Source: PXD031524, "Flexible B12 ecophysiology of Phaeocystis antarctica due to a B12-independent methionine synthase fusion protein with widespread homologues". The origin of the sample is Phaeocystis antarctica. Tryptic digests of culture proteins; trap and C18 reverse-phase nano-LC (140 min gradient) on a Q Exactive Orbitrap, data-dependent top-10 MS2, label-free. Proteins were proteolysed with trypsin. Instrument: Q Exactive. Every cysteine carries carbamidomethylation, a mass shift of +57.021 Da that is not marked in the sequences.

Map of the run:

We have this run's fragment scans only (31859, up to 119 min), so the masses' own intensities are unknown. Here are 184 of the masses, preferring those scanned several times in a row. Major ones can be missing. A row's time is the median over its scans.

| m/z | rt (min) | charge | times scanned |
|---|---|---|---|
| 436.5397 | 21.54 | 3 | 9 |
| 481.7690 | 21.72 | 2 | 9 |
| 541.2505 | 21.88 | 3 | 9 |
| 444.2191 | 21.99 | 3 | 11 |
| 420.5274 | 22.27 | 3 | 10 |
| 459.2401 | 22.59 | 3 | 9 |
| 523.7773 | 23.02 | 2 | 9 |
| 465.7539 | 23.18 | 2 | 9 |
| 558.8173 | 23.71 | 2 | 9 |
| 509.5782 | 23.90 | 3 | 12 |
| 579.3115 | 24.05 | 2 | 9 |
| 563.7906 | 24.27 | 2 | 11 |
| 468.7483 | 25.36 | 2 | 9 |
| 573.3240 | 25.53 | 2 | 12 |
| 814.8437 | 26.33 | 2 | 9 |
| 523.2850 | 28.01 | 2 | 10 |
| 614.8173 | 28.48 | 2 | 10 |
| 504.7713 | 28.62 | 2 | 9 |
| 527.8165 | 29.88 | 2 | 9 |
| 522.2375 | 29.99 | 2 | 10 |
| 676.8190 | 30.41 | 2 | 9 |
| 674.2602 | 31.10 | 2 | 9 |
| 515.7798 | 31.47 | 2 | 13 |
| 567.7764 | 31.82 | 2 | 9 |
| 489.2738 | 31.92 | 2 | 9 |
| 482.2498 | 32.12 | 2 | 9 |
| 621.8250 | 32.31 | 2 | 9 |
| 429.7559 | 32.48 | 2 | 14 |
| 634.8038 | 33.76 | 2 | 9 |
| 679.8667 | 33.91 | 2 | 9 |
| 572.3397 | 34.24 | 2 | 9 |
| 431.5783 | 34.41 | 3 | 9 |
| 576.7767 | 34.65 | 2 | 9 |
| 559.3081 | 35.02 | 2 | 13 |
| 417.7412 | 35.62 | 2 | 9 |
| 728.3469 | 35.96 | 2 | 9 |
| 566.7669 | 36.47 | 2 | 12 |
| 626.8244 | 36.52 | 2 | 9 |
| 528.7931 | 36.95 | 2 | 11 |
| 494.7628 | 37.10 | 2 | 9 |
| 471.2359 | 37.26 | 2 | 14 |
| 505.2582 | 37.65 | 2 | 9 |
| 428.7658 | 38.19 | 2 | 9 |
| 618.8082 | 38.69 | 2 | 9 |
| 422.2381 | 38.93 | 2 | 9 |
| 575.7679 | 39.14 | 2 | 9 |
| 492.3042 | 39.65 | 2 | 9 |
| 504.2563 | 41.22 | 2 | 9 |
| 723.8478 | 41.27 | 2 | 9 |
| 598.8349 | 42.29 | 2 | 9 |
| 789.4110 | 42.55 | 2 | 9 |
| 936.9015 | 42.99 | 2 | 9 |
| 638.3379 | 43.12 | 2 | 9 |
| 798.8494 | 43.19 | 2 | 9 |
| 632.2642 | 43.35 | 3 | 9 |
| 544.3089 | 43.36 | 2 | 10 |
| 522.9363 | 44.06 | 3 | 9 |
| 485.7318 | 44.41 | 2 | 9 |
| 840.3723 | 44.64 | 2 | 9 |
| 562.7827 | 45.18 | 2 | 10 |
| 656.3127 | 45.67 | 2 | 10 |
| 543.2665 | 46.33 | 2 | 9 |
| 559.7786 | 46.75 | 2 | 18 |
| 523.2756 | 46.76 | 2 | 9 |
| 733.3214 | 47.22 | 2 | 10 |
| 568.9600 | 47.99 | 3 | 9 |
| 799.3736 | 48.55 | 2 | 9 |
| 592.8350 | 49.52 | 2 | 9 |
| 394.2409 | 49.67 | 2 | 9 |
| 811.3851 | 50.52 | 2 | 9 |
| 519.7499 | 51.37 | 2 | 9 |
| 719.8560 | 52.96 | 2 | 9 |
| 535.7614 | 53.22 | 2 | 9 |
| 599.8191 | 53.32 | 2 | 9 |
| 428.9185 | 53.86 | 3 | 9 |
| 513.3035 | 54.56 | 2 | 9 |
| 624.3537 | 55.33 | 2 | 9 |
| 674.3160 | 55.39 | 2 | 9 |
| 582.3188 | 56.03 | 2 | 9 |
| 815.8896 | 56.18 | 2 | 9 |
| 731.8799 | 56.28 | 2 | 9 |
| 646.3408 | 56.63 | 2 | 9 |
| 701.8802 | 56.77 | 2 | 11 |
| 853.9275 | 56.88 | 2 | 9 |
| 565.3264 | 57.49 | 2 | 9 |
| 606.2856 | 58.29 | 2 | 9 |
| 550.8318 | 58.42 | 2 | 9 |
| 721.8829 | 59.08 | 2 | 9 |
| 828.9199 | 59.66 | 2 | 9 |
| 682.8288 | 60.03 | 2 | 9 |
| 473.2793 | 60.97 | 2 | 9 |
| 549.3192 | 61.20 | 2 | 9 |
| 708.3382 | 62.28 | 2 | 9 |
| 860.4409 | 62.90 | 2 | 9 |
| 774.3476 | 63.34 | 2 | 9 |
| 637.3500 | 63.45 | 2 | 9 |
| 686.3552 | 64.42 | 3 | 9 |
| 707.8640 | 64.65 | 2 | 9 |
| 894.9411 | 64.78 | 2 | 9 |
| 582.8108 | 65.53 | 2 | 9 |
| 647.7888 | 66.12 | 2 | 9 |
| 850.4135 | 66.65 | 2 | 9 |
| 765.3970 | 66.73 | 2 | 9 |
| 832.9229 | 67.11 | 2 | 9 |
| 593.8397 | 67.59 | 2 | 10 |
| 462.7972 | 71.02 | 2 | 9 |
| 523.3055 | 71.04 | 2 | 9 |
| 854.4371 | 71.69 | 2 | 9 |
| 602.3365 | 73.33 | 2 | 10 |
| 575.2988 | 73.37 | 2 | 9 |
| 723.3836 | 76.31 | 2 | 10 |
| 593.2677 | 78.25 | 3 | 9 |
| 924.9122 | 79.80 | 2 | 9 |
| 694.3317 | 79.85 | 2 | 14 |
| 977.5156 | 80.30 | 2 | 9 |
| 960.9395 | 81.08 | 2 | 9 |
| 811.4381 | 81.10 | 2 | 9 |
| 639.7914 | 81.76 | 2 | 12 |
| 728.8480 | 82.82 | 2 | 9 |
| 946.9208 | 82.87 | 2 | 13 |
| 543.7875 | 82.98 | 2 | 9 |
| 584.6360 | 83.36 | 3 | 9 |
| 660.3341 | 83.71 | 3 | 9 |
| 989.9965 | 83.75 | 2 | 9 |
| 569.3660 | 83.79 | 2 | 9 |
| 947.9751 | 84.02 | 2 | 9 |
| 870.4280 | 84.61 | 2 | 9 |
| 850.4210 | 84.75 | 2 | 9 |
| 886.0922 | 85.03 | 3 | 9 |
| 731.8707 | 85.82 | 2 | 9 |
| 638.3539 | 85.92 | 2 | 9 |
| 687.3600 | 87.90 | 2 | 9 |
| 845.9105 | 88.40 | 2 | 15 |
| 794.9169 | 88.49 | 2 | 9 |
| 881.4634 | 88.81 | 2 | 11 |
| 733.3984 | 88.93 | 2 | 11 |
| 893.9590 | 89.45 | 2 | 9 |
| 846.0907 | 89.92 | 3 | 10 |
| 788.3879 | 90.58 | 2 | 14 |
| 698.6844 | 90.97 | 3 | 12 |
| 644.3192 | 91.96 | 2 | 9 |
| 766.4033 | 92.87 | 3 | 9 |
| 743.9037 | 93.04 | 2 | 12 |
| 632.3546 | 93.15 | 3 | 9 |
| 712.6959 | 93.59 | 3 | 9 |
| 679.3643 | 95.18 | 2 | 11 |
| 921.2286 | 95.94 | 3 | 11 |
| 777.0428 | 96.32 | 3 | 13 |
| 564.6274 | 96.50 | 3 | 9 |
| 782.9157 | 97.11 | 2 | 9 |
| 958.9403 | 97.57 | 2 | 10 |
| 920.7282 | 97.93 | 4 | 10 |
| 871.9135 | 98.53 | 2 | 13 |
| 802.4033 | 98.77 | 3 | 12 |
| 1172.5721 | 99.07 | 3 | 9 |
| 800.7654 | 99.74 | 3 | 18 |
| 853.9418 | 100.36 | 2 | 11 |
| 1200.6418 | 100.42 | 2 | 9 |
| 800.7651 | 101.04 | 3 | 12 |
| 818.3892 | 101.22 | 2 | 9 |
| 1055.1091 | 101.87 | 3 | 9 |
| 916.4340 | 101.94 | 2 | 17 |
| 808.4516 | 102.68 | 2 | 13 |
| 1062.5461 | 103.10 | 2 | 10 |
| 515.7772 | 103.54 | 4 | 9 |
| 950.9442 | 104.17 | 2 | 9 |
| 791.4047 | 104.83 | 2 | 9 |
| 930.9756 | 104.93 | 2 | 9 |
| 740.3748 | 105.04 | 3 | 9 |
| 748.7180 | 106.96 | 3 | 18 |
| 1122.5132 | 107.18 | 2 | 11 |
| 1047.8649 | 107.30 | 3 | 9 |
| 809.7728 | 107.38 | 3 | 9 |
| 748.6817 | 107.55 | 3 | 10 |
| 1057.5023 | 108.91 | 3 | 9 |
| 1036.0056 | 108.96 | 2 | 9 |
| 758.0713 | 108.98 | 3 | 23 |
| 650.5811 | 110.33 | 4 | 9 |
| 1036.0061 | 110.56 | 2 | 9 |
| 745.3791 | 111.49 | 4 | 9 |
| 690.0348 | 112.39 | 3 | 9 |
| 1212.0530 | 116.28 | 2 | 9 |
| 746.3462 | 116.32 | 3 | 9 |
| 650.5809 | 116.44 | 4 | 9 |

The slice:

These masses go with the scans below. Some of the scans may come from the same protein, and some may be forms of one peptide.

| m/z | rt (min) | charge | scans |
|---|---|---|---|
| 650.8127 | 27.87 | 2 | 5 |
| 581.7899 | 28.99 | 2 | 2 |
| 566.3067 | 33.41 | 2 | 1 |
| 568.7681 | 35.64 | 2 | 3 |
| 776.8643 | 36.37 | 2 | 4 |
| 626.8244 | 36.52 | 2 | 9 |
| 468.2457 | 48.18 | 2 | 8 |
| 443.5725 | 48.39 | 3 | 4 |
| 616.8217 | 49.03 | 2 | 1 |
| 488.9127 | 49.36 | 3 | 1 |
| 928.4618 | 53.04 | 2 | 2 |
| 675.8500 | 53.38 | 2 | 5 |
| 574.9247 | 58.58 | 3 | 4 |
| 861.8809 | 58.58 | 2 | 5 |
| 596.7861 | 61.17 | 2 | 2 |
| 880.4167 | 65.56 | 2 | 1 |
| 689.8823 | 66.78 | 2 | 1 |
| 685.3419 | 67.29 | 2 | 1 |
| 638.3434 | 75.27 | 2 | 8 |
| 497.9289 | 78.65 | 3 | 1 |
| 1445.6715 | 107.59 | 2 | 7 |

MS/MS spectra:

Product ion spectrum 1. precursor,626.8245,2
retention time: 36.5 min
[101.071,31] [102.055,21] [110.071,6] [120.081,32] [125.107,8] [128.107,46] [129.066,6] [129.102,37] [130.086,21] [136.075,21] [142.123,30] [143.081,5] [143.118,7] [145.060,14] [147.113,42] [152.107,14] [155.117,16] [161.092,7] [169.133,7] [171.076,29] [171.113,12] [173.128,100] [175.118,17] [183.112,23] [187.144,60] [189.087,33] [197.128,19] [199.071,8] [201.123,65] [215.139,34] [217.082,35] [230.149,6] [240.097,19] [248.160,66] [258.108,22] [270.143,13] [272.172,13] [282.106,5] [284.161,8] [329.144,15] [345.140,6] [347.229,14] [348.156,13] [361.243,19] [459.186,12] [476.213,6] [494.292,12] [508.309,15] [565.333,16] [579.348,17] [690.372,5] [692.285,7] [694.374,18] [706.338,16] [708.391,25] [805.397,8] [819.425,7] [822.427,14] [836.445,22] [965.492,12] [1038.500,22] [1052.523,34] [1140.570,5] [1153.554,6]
Possible peptides:
  VTSEQEAFITK | 99%
Source protein: Uncharacterized protein (PANT1444_LOCUS8361, A0A7S0HLR3)
Matched peaks: 101.07 imm(Q), 102.06 imm(E), 120.08 imm(F), 129.10 y1-H2O, 130.09 y1-NH3, 147.11 y1, 161.09 TS-CO internal, 171.08 TS-H2O internal, 173.13 a2, 183.11 b2-H2O, 187.14 IT-CO internal, 189.09 TS internal, 197.13 IT-H2O internal, 199.07 SE-H2O internal, 201.12 b2, 215.14 IT internal, 217.08 SE internal, 230.15 y2-H2O, 240.10 EQ-H2O internal, 248.16 y2, 258.11 EQ internal, 270.14 b3-H2O, 329.14 QEA internal, 345.14 SEQ internal, 348.16 EAF internal, 361.24 y3, 476.21 QEAF internal, 508.31 y4, 579.35 y5, 708.39 y6, 819.43 y7-NH3, 836.45 y7, 965.49 y8, 1052.52 y9

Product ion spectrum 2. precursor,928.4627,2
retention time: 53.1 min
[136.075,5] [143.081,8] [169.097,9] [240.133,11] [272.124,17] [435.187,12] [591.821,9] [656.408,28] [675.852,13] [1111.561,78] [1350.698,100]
Possible peptides:
  AAEYAPAAPEGGDSPLIAR | 90%
Source protein: Uncharacterized protein (PANT1444_LOCUS252, A0A7S0DV97)
Matched peaks: 136.08 imm(Y), 143.08 b2, 169.10 AP internal, 240.13 APA internal, 272.12 b3, 435.19 b4, 656.41 y6, 675.85 y14++, 1111.56 y11, 1350.70 y14

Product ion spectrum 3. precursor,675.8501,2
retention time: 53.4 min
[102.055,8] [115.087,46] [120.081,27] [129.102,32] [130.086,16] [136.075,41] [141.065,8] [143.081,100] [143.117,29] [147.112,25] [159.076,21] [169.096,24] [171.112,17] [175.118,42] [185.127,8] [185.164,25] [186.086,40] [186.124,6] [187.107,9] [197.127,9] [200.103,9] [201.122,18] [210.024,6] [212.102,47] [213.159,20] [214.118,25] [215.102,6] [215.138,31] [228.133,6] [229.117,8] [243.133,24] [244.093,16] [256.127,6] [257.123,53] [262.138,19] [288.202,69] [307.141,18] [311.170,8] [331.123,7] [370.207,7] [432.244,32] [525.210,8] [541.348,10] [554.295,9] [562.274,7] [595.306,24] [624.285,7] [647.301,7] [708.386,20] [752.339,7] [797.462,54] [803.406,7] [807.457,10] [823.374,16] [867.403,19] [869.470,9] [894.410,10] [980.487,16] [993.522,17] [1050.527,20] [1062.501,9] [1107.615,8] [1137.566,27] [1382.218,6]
Possible peptides:
  AAASGGEVLYGLDK | 99%
Source protein: Calponin-homology (CH) domain-containing protein (PANT1444_LOCUS6584, A0A7S0EBS0)
Matched peaks: 102.06 imm(E), 115.09 a2, 129.10 y1-H2O, 130.09 y1-NH3, 136.08 imm(Y), 143.08 b2, 147.11 y1, 186.12 a3, 214.12 b3, 244.09 GGE internal, 262.14 y2, 331.12 SGGE internal, 432.24 y4, 595.31 y5, 708.39 y6, 807.46 y7, 993.52 y9, 1137.57 y11

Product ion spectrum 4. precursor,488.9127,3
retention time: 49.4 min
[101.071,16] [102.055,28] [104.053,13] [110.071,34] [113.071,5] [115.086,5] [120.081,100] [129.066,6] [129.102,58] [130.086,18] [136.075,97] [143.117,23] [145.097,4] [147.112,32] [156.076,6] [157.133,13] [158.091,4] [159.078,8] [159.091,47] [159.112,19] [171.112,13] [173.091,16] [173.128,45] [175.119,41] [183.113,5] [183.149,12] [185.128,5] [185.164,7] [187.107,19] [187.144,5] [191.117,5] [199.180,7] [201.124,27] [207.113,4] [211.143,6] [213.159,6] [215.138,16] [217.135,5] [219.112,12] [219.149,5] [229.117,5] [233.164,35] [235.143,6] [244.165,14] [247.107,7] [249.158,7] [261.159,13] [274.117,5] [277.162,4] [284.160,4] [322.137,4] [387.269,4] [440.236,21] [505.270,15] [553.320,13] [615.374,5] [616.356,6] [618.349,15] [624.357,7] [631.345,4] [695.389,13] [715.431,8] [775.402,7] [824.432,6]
Possible peptides:
  QYYSVEAAIHQR | 99%
Source protein: 40S ribosomal protein S26 (PANT1444_LOCUS1676, A0A7S0HCR9)
Matched peaks: 101.07 a1, 102.06 imm(E), 110.07 imm(H), 136.08 imm(Y), 158.09 y1-NH3, 175.12 y1, 274.12 b2-H2O, 277.16 y4++, 440.24 y3, 553.32 y4, 624.36 y5, 695.39 y6, 824.43 y7

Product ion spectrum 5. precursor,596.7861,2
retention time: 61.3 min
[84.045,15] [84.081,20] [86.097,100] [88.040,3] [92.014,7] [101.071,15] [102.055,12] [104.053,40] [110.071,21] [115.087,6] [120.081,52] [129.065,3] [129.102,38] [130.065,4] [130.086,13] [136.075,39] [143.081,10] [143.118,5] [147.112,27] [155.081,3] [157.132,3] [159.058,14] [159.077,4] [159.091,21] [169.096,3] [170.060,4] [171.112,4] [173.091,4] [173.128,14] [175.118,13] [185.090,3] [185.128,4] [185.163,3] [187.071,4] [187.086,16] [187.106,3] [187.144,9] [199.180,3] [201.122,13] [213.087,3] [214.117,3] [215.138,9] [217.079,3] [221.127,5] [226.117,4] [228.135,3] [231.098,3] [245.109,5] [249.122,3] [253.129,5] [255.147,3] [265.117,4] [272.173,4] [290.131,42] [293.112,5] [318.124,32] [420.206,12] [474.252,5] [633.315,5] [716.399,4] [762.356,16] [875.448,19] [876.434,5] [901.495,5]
Possible peptides:
  MWIENVTGDK | 98%
Source protein: Calponin-homology (CH) domain-containing protein (PANT1444_LOCUS6584, A0A7S0EBS0)
Matched peaks: 84.05 imm(E-H2O), 84.08 imm(K-NH3), 86.10 imm(L/I), 88.04 imm(D), 102.06 imm(E), 104.05 imm(M), 129.10 y1-H2O, 130.09 y1-NH3, 147.11 y1, 159.08 TG internal, 159.09 imm(W), 173.13 VT-CO internal, 201.12 VT internal, 214.12 NV internal, 245.11 y2-NH3, 290.13 a2, 318.12 b2, 420.21 y4, 633.32 y6, 762.36 y7, 875.45 y8

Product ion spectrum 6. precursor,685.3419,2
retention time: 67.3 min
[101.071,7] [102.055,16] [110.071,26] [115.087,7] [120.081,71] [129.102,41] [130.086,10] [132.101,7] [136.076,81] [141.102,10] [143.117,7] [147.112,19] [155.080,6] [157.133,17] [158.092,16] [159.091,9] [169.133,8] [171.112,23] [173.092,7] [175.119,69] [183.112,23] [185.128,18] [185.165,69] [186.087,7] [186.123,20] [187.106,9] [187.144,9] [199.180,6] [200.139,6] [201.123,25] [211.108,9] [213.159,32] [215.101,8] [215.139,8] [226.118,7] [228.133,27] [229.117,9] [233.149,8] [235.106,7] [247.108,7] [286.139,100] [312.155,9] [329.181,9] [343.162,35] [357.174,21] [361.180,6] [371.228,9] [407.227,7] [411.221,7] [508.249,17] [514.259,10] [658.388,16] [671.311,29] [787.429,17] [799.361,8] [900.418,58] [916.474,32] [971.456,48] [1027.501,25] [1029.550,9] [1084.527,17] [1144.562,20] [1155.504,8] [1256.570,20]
Possible peptides:
  IGDLATQYFADR | 99%
Source protein: T-complex protein 1 subunit eta (PANT1444_LOCUS7089, A0A7S0EGC6)
Matched peaks: 101.07 imm(Q), 120.08 imm(F), 136.08 imm(Y), 143.12 a2, 155.08 AT-H2O internal, 157.13 LA-CO internal, 158.09 y1-NH3, 171.11 b2, 173.09 AT internal, 175.12 y1, 185.13 LA internal, 201.12 DL-CO internal, 229.12 DL internal, 286.14 b3, 357.17 GDLA internal, 361.18 y3, 508.25 y4, 671.31 y5, 799.36 y6, 900.42 y7, 971.46 y8, 1084.53 y9, 1256.57 y11

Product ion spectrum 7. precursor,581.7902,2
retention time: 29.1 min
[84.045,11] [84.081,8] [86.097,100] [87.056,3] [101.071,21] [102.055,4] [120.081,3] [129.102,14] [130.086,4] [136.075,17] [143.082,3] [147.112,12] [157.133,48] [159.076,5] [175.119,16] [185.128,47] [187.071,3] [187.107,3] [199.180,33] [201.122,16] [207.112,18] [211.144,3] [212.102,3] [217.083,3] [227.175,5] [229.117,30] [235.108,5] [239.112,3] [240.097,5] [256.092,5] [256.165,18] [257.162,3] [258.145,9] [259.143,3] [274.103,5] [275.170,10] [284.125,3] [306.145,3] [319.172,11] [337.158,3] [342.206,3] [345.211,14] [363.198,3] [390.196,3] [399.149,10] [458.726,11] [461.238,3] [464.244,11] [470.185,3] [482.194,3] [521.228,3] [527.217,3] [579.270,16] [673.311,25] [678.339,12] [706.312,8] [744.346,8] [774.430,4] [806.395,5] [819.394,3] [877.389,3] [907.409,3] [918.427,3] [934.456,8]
Possible peptides:
  ALAYAPDADQK | 99%
Source protein: Uncharacterized protein (PANT1444_LOCUS6534, A0A7S0EF01)
Matched peaks: 84.05 imm(Q-NH3), 84.08 imm(K-NH3), 86.10 imm(L/I), 101.07 imm(Q), 129.10 y1-H2O, 130.09 y1-NH3, 136.08 imm(Y), 147.11 y1, 157.13 a2, 159.08 DA-CO internal, 185.13 b2, 187.07 DA internal, 207.11 AY-CO internal, 235.11 AY internal, 256.17 b3, 258.15 y2-NH3, 275.17 y2, 284.13 APD internal, 306.15 AYA internal, 337.16 y6++, 390.20 y3, 399.15 PDAD internal, 461.24 y4, 673.31 y6, 744.35 y7, 907.41 y8

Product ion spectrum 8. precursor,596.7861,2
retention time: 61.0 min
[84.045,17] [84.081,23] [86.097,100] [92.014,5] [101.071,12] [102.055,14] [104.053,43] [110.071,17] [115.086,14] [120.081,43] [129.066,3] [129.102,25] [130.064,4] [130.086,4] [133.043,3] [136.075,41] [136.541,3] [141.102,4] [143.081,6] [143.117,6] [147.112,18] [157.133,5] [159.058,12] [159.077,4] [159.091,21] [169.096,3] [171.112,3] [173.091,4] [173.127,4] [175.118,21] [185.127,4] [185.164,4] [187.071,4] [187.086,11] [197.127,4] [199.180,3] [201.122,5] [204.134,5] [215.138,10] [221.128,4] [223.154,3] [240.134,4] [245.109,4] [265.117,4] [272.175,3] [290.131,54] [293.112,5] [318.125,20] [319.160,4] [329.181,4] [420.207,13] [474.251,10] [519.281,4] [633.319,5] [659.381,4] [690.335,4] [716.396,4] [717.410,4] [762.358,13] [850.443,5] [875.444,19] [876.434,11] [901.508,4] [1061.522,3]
The same precursor as scan 5 and at about the same time. Shared peaks include that scan's b2, y1, y4, y6, y7 and y8.
Possible peptides:
  MWIENVTGDK | 99%
Source protein: Calponin-homology (CH) domain-containing protein (PANT1444_LOCUS6584, A0A7S0EBS0)
Matched peaks: 84.05 imm(E-H2O), 84.08 imm(K-NH3), 86.10 imm(L/I), 102.06 imm(E), 104.05 imm(M), 129.10 y1-H2O, 130.09 y1-NH3, 147.11 y1, 159.08 TG internal, 159.09 imm(W), 173.13 VT-CO internal, 201.12 VT internal, 290.13 a2, 318.13 b2, 319.16 y3, 420.21 y4, 633.32 y6, 762.36 y7, 875.44 y8, 1061.52 y9

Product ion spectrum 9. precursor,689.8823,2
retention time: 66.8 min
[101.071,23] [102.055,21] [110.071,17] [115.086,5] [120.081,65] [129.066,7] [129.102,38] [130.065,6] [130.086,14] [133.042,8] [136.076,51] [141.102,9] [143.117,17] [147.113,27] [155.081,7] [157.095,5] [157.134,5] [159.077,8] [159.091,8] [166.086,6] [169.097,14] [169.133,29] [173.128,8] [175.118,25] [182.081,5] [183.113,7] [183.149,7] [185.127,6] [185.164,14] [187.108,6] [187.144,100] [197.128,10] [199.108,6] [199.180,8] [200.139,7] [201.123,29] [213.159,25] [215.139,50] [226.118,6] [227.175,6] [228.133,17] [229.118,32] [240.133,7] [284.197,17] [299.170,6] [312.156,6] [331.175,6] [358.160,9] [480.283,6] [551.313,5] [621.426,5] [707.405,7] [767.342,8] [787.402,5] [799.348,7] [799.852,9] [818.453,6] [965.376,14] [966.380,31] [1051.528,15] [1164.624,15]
Possible peptides:
  TILSEQGVAGLYK | 99%
Source protein: Mitochondrial carrier protein (PANT1444_LOCUS5115, A0A7S0E9M4)
Matched peaks: 101.07 imm(Q), 102.06 imm(E), 129.10 y1-H2O, 130.09 y1-NH3, 136.08 imm(Y), 147.11 y1, 187.14 a2, 197.13 b2-H2O, 215.14 b2, 228.13 GVA internal, 480.28 y4, 551.31 y5, 707.41 y7, 818.45 y8-NH3, 1051.53 y10, 1164.62 y11

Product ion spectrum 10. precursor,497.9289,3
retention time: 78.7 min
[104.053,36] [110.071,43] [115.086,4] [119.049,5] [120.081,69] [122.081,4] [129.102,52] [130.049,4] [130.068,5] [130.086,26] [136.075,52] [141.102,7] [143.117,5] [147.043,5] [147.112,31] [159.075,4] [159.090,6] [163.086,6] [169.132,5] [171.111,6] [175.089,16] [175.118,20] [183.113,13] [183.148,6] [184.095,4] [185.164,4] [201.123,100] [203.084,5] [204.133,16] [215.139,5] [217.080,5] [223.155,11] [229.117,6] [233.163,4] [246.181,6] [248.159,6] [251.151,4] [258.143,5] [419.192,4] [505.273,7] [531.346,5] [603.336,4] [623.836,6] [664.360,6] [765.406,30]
Possible peptides: no confident match

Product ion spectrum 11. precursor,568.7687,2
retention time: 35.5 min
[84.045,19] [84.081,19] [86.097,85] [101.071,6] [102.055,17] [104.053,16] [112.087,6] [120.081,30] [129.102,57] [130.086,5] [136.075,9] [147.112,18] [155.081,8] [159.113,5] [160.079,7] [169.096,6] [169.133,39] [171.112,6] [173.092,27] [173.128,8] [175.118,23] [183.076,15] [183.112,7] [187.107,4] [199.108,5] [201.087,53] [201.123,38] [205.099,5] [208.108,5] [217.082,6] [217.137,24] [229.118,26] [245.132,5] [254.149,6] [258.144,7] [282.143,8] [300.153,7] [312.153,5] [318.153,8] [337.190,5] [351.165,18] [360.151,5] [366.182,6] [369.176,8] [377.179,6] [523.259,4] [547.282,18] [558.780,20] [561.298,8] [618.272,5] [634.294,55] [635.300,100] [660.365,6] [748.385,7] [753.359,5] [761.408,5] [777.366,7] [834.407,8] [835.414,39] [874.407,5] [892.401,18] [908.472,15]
Possible peptides:
  LMDTEGLSDR | 95%
Source protein: Sugar phosphate transporter domain-containing protein (PANT1444_LOCUS14449, A0A7S0HSB8)
Matched peaks: 84.05 imm(E-H2O), 86.10 imm(L/I), 102.06 imm(E), 104.05 imm(M), 112.09 imm(R-NH3), 175.12 y1, 217.14 a2, 245.13 b2, 258.14 GLS internal, 282.14 EGL-H2O internal, 300.15 EGL internal, 360.15 y3-NH3, 377.18 y3, 547.28 y5, 777.37 y7, 892.40 y8

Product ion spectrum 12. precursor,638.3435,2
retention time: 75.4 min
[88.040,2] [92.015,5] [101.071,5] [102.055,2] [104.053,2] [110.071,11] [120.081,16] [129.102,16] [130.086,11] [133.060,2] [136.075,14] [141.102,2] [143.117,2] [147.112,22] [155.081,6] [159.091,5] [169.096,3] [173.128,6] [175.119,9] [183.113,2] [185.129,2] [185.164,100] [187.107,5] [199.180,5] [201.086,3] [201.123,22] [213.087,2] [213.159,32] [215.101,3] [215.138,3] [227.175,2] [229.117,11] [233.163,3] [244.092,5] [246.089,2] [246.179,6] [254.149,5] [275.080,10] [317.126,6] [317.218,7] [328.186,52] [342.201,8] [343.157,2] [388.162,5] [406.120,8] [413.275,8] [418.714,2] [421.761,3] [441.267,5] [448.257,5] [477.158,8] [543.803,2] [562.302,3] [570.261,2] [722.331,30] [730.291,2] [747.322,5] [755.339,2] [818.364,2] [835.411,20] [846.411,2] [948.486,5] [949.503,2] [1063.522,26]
Possible peptides:
  LVDLICNMAVK | 99%
Source protein: Glyceraldehyde 3-phosphate dehydrogenase catalytic domain-containing protein (PANT1444_LOCUS10263, A0A7S0HLN7)
Matched peaks: 88.04 imm(D), 104.05 imm(M), 129.10 y1-H2O, 130.09 y1-NH3, 147.11 y1, 185.16 a2, 187.11 VD-CO internal, 199.18 LI-CO internal, 201.12 DL-CO internal, 213.16 b2, 215.10 VD internal, 227.18 LI internal, 229.12 DL internal, 246.09 NM internal, 246.18 y2, 275.08 CN internal, 317.13 NMA internal, 317.22 y3, 328.19 b3, 342.20 DLI internal, 388.16 ICN internal, 406.12 CNM internal, 413.28 a4, 441.27 b4, 448.26 y4, 477.16 CNMA internal, 562.30 y5, 722.33 y6, 835.41 y7, 948.49 y8, 1063.52 y9

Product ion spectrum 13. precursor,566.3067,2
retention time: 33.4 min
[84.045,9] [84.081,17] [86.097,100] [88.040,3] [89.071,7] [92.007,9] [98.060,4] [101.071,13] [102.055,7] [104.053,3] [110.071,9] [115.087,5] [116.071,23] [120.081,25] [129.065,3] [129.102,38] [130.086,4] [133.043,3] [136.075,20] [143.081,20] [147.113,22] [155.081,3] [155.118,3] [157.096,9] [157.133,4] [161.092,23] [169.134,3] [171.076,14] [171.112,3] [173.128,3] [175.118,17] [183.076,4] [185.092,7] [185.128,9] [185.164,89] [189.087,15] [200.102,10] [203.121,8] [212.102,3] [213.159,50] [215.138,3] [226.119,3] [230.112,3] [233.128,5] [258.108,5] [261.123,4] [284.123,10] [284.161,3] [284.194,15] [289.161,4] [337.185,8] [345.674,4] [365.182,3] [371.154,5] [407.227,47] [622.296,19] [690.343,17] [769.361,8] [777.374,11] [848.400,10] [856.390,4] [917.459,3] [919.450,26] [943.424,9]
Possible peptides:
  VLAASPADPYK | 99%
Source protein: Uncharacterized protein (PANT1444_LOCUS8361, A0A7S0HLR3)
Matched peaks: 84.08 imm(K-NH3), 86.10 imm(L/I), 88.04 imm(D), 115.09 AA-CO internal, 129.10 y1-H2O, 130.09 y1-NH3, 136.08 imm(Y), 143.08 AA internal, 147.11 y1, 157.10 SP-CO internal, 157.13 LA-CO internal, 185.09 SP internal, 185.13 LA internal, 185.16 a2, 212.10 AAS-H2O internal, 213.16 b2, 230.11 AAS internal, 233.13 PY-CO internal, 261.12 PY internal, 284.12 PAD internal, 284.19 b3, 345.67 y6++, 371.15 SPAD internal, 407.23 y3, 690.34 y6, 777.37 y7, 919.45 y9

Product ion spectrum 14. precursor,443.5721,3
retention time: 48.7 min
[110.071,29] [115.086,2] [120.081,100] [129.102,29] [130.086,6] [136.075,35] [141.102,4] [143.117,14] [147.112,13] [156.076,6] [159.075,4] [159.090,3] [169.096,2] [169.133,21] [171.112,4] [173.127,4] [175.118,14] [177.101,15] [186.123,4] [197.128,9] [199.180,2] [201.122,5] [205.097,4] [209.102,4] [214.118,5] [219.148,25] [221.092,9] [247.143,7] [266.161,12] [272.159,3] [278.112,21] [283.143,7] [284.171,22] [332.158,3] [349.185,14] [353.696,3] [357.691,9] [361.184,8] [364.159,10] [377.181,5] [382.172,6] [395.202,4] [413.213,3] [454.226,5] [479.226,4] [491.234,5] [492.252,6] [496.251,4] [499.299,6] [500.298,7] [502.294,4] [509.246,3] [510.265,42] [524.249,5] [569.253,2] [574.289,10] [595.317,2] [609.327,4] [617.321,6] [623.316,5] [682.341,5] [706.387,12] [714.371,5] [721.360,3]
Possible peptides:
  VFYGGVPVPEHK | 99%
Source protein: RNA helicase (PANT1444_LOCUS2960, A0A7S0HC35)
Matched peaks: 110.07 imm(H), 120.08 imm(F), 129.10 y1-H2O, 130.09 y1-NH3, 136.08 imm(Y), 147.11 y1, 169.13 VP-CO internal, 197.13 VP internal, 214.12 GGV internal, 219.15 a2, 221.09 YG internal, 247.14 b2, 266.16 y2-H2O, 278.11 YGG internal, 284.17 y2, 353.70 y6++, 364.16 PEH internal, 377.18 YGGV internal, 395.20 y3-H2O, 413.21 y3, 492.25 y4-H2O, 496.25 a5, 510.27 y4, 524.25 b5, 623.32 b6, 706.39 y6

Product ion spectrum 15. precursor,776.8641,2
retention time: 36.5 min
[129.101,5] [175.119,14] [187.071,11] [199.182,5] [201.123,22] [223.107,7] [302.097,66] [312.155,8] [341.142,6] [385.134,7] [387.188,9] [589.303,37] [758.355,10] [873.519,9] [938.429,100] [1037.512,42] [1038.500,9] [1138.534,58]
Possible peptides:
  GEDITVYGEGQQTR | 99%
Source protein: NAD-dependent epimerase/dehydratase domain-containing protein (PANT1444_LOCUS9660, A0A7S0EJQ0)
Matched peaks: 175.12 y1, 187.07 b2, 201.12 TV internal, 302.10 b3, 589.30 y5, 938.43 y8

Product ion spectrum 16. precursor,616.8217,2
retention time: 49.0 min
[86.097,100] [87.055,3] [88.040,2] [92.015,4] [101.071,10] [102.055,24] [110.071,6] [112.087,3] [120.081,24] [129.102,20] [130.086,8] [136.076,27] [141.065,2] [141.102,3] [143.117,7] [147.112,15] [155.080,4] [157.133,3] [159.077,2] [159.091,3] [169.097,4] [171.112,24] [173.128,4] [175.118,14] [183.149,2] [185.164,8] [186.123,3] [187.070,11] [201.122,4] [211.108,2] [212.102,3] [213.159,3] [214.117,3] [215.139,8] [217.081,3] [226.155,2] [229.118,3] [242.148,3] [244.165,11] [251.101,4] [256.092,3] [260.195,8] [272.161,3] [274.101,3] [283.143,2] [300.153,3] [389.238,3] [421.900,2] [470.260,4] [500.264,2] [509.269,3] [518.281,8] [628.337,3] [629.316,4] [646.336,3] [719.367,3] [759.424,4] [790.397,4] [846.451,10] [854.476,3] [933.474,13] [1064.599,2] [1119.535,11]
Possible peptides:
  LGESSLQEELK | 99%
Source protein: Calponin-homology (CH) domain-containing protein (PANT1444_LOCUS6584, A0A7S0EBS0)
Matched peaks: 86.10 imm(L/I), 101.07 imm(Q), 102.06 imm(E), 129.10 y1-H2O, 130.09 y1-NH3, 143.12 a2, 147.11 y1, 159.08 GE-CO internal, 171.11 b2, 173.13 SL-CO internal, 187.07 GE internal, 201.12 SL internal, 217.08 ES internal, 242.15 LQ internal, 256.09 GES-H2O internal, 260.20 y2, 272.16 a3, 274.10 GES internal, 300.15 b3, 389.24 y3, 500.26 y4-H2O, 518.28 y4, 628.34 y5-H2O, 629.32 y5-NH3, 646.34 y5, 759.42 y6, 846.45 y7, 933.47 y8, 1119.54 y10

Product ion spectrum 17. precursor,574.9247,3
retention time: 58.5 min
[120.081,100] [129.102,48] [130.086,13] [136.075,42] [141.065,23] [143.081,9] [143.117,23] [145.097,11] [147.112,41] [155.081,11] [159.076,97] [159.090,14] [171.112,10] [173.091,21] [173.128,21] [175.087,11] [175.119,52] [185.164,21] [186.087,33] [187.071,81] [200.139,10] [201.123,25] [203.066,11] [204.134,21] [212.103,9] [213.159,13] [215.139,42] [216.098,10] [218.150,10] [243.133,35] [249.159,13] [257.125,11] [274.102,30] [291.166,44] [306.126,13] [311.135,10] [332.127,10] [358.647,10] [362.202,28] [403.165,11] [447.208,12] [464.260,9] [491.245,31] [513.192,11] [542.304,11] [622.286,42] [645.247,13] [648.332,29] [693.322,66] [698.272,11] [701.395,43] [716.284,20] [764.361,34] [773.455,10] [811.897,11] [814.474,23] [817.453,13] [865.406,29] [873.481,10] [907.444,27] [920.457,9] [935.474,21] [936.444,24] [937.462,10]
Possible peptides:
  DASDAANAAATAAMEASGK | 99%
Source protein: Uncharacterized protein (PANT1444_LOCUS8361, A0A7S0HLR3)
Matched peaks: 129.10 y1-H2O, 130.09 y1-NH3, 143.08 AA internal, 147.11 y1, 159.08 a2, 173.09 y4-NH3++, 186.09 AN internal, 187.07 b2, 203.07 SD internal, 204.13 y2, 216.10 ASG internal, 257.13 AAN internal, 274.10 b3, 291.17 y3, 332.13 AME internal, 362.20 y4, 403.17 AAME internal, 491.25 y5, 513.19 b6-H2O, 622.29 y6, 645.25 b7, 693.32 y7, 698.27 b8-H2O, 716.28 b8, 764.36 y8, 865.41 y9, 936.44 y10

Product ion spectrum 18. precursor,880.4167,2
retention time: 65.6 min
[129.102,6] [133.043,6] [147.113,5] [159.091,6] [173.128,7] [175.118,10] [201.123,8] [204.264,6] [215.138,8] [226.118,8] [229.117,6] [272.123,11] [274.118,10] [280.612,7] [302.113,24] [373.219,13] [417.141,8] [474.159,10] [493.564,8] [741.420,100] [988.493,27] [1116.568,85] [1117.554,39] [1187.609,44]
Possible peptides:
  DWDGVAPYDPATVPTR | 99%
Source protein: Opine dehydrogenase domain-containing protein (PANT1444_LOCUS2690, A0A7S0E2Y2)
Matched peaks: 159.09 imm(W), 173.13 TV-CO internal, 175.12 y1, 201.12 TV internal, 272.12 DGV internal, 274.12 a2, 302.11 b2, 373.22 y3, 417.14 b3, 474.16 b4, 741.42 y7, 1116.57 y10, 1187.61 y11

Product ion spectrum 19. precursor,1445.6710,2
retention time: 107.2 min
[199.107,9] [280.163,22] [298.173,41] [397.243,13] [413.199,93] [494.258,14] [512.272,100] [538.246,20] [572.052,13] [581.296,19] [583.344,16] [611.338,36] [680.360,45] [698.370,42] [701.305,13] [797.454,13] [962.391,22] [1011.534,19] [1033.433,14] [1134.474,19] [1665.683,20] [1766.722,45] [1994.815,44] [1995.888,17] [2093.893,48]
Possible peptides:
  VPTVDVSVVDLTCELETACTYDEFK | 99%
Source protein: Glyceraldehyde 3-phosphate dehydrogenase catalytic domain-containing protein (PANT1444_LOCUS10263, A0A7S0HLN7)
Matched peaks: 199.11 PT internal, 280.16 b3-H2O, 298.17 b3, 397.24 b4, 413.20 PTVD internal, 494.26 b5-H2O, 512.27 b5, 538.25 y4, 583.34 a6, 611.34 b6, 680.36 b7-H2O, 698.37 b7, 701.31 y5, 962.39 y7, 1011.53 b10, 1033.43 y8, 1134.47 y9, 1665.68 y13, 1766.72 y14, 1994.82 y16, 2093.89 y17

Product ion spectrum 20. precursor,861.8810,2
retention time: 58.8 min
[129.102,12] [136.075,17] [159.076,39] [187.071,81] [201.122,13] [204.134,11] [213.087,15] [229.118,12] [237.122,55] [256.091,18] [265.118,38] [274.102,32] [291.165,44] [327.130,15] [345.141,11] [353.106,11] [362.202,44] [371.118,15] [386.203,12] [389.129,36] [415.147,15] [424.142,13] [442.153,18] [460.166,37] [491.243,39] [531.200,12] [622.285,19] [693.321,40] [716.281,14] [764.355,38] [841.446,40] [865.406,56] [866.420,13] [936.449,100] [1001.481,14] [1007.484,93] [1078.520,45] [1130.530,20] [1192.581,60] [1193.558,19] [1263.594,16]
The same neutral mass as scan 17, at another charge and at about the same time. Shared peaks include that scan's y3, y4, y5, y6, y7, y8, y9 and y10.
Possible peptides:
  DASDAANAAATAAMEASGK | 99%
Source protein: Uncharacterized protein (PANT1444_LOCUS8361, A0A7S0HLR3)
Matched peaks: 129.10 y1-H2O, 159.08 a2, 187.07 b2, 204.13 y2, 256.09 b3-H2O, 274.10 b3, 291.17 y3, 345.14 ASDA internal, 362.20 y4, 371.12 b4-H2O, 389.13 b4, 442.15 b5-H2O, 460.17 b5, 491.24 y5, 531.20 b6, 622.29 y6, 693.32 y7, 716.28 b8, 764.36 y8, 865.41 y9, 936.45 y10, 1007.48 y11, 1078.52 y12, 1263.59 y14

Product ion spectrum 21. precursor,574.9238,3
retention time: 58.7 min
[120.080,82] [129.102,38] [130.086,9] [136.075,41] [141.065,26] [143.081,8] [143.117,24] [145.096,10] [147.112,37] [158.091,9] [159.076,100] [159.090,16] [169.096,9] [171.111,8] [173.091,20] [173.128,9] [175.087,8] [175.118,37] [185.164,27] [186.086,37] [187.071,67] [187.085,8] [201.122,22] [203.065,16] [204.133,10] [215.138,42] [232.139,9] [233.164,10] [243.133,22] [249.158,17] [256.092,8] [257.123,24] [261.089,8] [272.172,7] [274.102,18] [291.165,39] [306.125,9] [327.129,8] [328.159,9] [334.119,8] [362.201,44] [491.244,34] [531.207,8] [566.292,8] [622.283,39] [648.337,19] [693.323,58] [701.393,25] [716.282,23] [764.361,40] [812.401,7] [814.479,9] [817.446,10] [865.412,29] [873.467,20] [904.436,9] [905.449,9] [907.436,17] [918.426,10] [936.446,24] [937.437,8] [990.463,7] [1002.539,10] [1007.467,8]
Same neutral mass as scan 20, in a different charge state and at about the same time. Recurring here: scan 20's y4, y5, y6, y7, y8, y9, y10 and y11.
Possible peptides:
  DASDAANAAATAAMEASGK | 99%
Source protein: Uncharacterized protein (PANT1444_LOCUS8361, A0A7S0HLR3)
Matched peaks: 129.10 y1-H2O, 130.09 y1-NH3, 143.08 AA internal, 147.11 y1, 158.09 AN-CO internal, 159.08 a2, 173.09 y4-NH3++, 186.09 AN internal, 187.07 b2, 203.07 SD internal, 204.13 y2, 256.09 b3-H2O, 257.12 AAN internal, 261.09 ME internal, 274.10 b3, 291.17 y3, 328.16 AANA internal, 362.20 y4, 491.24 y5, 531.21 b6, 622.28 y6, 693.32 y7, 716.28 b8, 764.36 y8, 865.41 y9, 918.43 y10-H2O, 936.45 y10, 990.46 y11-NH3, 1007.47 y11

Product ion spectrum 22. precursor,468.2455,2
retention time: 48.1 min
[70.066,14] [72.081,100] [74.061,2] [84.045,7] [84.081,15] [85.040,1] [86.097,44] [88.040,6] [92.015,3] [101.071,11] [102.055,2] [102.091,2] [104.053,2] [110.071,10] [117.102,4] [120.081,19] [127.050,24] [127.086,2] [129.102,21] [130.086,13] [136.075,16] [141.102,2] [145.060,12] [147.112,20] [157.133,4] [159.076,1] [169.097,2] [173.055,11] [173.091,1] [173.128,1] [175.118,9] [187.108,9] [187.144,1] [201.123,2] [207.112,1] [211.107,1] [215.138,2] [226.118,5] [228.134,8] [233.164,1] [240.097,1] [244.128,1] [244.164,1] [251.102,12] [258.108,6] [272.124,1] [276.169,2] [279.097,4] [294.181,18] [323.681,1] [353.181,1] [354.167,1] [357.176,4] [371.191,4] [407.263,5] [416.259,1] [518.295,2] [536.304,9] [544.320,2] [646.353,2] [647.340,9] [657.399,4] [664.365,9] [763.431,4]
Possible peptides:
  GDVQEIFK | 99%
Source protein: RNA helicase (PANT1444_LOCUS2960, A0A7S0HC35)
Matched peaks: 72.08 imm(V), 84.05 imm(E-H2O), 84.08 imm(K-NH3), 86.10 imm(L/I), 88.04 imm(D), 101.07 imm(Q), 102.06 imm(E), 120.08 imm(F), 129.10 y1-H2O, 130.09 y1-NH3, 145.06 a2, 147.11 y1, 173.06 b2, 228.13 VQ internal, 240.10 QE-H2O internal, 244.13 a3, 258.11 QE internal, 272.12 b3, 276.17 y2-H2O, 294.18 y2, 323.68 y5-H2O++, 353.18 QEI-H2O internal, 357.18 VQE internal, 371.19 QEI internal, 407.26 y3, 518.30 y4-H2O, 536.30 y4, 646.35 y5-H2O, 647.34 y5-NH3, 664.37 y5, 763.43 y6

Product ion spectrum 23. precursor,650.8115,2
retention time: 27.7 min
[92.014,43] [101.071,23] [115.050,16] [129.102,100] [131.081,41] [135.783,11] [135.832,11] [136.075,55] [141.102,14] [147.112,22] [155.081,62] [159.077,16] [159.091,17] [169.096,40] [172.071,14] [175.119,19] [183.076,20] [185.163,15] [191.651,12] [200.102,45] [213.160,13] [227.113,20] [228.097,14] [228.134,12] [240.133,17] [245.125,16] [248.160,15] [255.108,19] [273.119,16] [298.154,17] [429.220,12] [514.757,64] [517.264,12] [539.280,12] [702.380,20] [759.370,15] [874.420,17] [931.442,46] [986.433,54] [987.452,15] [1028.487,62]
Possible peptides:
  GGGTPGYATYGATK | 99%
Source protein: Uncharacterized protein (PANT1444_LOCUS13276, A0A7S0HM88)
Matched peaks: 115.05 b2, 129.10 y1-H2O, 136.08 imm(Y), 147.11 y1, 172.07 b3, 245.13 a4, 248.16 y2, 255.11 b4-H2O, 273.12 b4, 514.76 y10++, 539.28 y5, 874.42 y8, 931.44 y9, 1028.49 y10

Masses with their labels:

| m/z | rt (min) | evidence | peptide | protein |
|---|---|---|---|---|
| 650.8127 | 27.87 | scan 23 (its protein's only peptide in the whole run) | GGGTPGYATYGATK | Uncharacterized protein (A0A7S0HM88) (rests on one peptide) |
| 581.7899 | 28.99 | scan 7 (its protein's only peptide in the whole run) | ALAYAPDADQK | Uncharacterized protein (A0A7S0EF01) (rests on one peptide) |
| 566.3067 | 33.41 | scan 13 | VLAASPADPYK | Uncharacterized protein (A0A7S0HLR3) |
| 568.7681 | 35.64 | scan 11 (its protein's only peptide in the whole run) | LMDTEGLSDR | Sugar phosphate transporter domain-containing protein (A0A7S0HSB8) (rests on one peptide) |
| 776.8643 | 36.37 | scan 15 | GEDITVYGEGQQTR | NAD-dependent epimerase/dehydratase domain-containing protein (A0A7S0EJQ0) |
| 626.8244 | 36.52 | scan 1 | VTSEQEAFITK | Uncharacterized protein (A0A7S0HLR3) |
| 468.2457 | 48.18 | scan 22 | GDVQEIFK | RNA helicase (A0A7S0HC35) |
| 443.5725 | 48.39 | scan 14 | VFYGGVPVPEHK | RNA helicase (A0A7S0HC35) |
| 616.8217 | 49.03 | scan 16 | LGESSLQEELK | Calponin-homology (CH) domain-containing protein (A0A7S0EBS0) |
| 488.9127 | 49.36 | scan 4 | QYYSVEAAIHQR | 40S ribosomal protein S26 (A0A7S0HCR9) |
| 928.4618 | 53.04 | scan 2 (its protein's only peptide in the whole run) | AAEYAPAAPEGGDSPLIAR | Uncharacterized protein (A0A7S0DV97) (rests on one peptide) |
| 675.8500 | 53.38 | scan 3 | AAASGGEVLYGLDK | Calponin-homology (CH) domain-containing protein (A0A7S0EBS0) |
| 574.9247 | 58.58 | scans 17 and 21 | DASDAANAAATAAMEASGK | Uncharacterized protein (A0A7S0HLR3) |
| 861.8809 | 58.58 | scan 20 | DASDAANAAATAAMEASGK | Uncharacterized protein (A0A7S0HLR3) |
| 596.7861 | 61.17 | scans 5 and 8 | MWIENVTGDK | Calponin-homology (CH) domain-containing protein (A0A7S0EBS0) |
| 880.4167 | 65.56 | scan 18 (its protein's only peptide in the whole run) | DWDGVAPYDPATVPTR | Opine dehydrogenase domain-containing protein (A0A7S0E2Y2) (rests on one peptide) |
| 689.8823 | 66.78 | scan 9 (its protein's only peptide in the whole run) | TILSEQGVAGLYK | Mitochondrial carrier protein (A0A7S0E9M4) (rests on one peptide) |
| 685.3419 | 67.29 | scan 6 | IGDLATQYFADR | T-complex protein 1 subunit eta (A0A7S0EGC6) |
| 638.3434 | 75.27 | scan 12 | LVDLICNMAVK | Glyceraldehyde 3-phosphate dehydrogenase catalytic domain-containing protein (A0A7S0HLN7) |
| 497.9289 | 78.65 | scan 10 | unknown | - |
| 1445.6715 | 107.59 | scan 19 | VPTVDVSVVDLTCELETACTYDEFK | Glyceraldehyde 3-phosphate dehydrogenase catalytic domain-containing protein (A0A7S0HLN7) |

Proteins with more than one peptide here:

- Scans 1, 13, 17, 20 and 21: 3 peptides of Uncharacterized protein (PANT1444_LOCUS8361, A0A7S0HLR3). These scans cover residues 35-45, 70-80 and 162-180 of its 196 residues.
- Scans 3, 5, 8 and 16: 3 peptides of Calponin-homology (CH) domain-containing protein (PANT1444_LOCUS6584, A0A7S0EBS0). These scans cover residues 47-60 and 80-100 of its 533 residues.
- Scans 12 and 19: 2 peptides of Glyceraldehyde 3-phosphate dehydrogenase catalytic domain-containing protein (PANT1444_LOCUS10263, A0A7S0HLN7). These scans cover residues 7-31 and 96-106 of its 117 residues.
- Scans 14 and 22: 2 peptides of RNA helicase (PANT1444_LOCUS2960, A0A7S0HC35). These scans cover residues 160-171 and 222-229 of its 438 residues.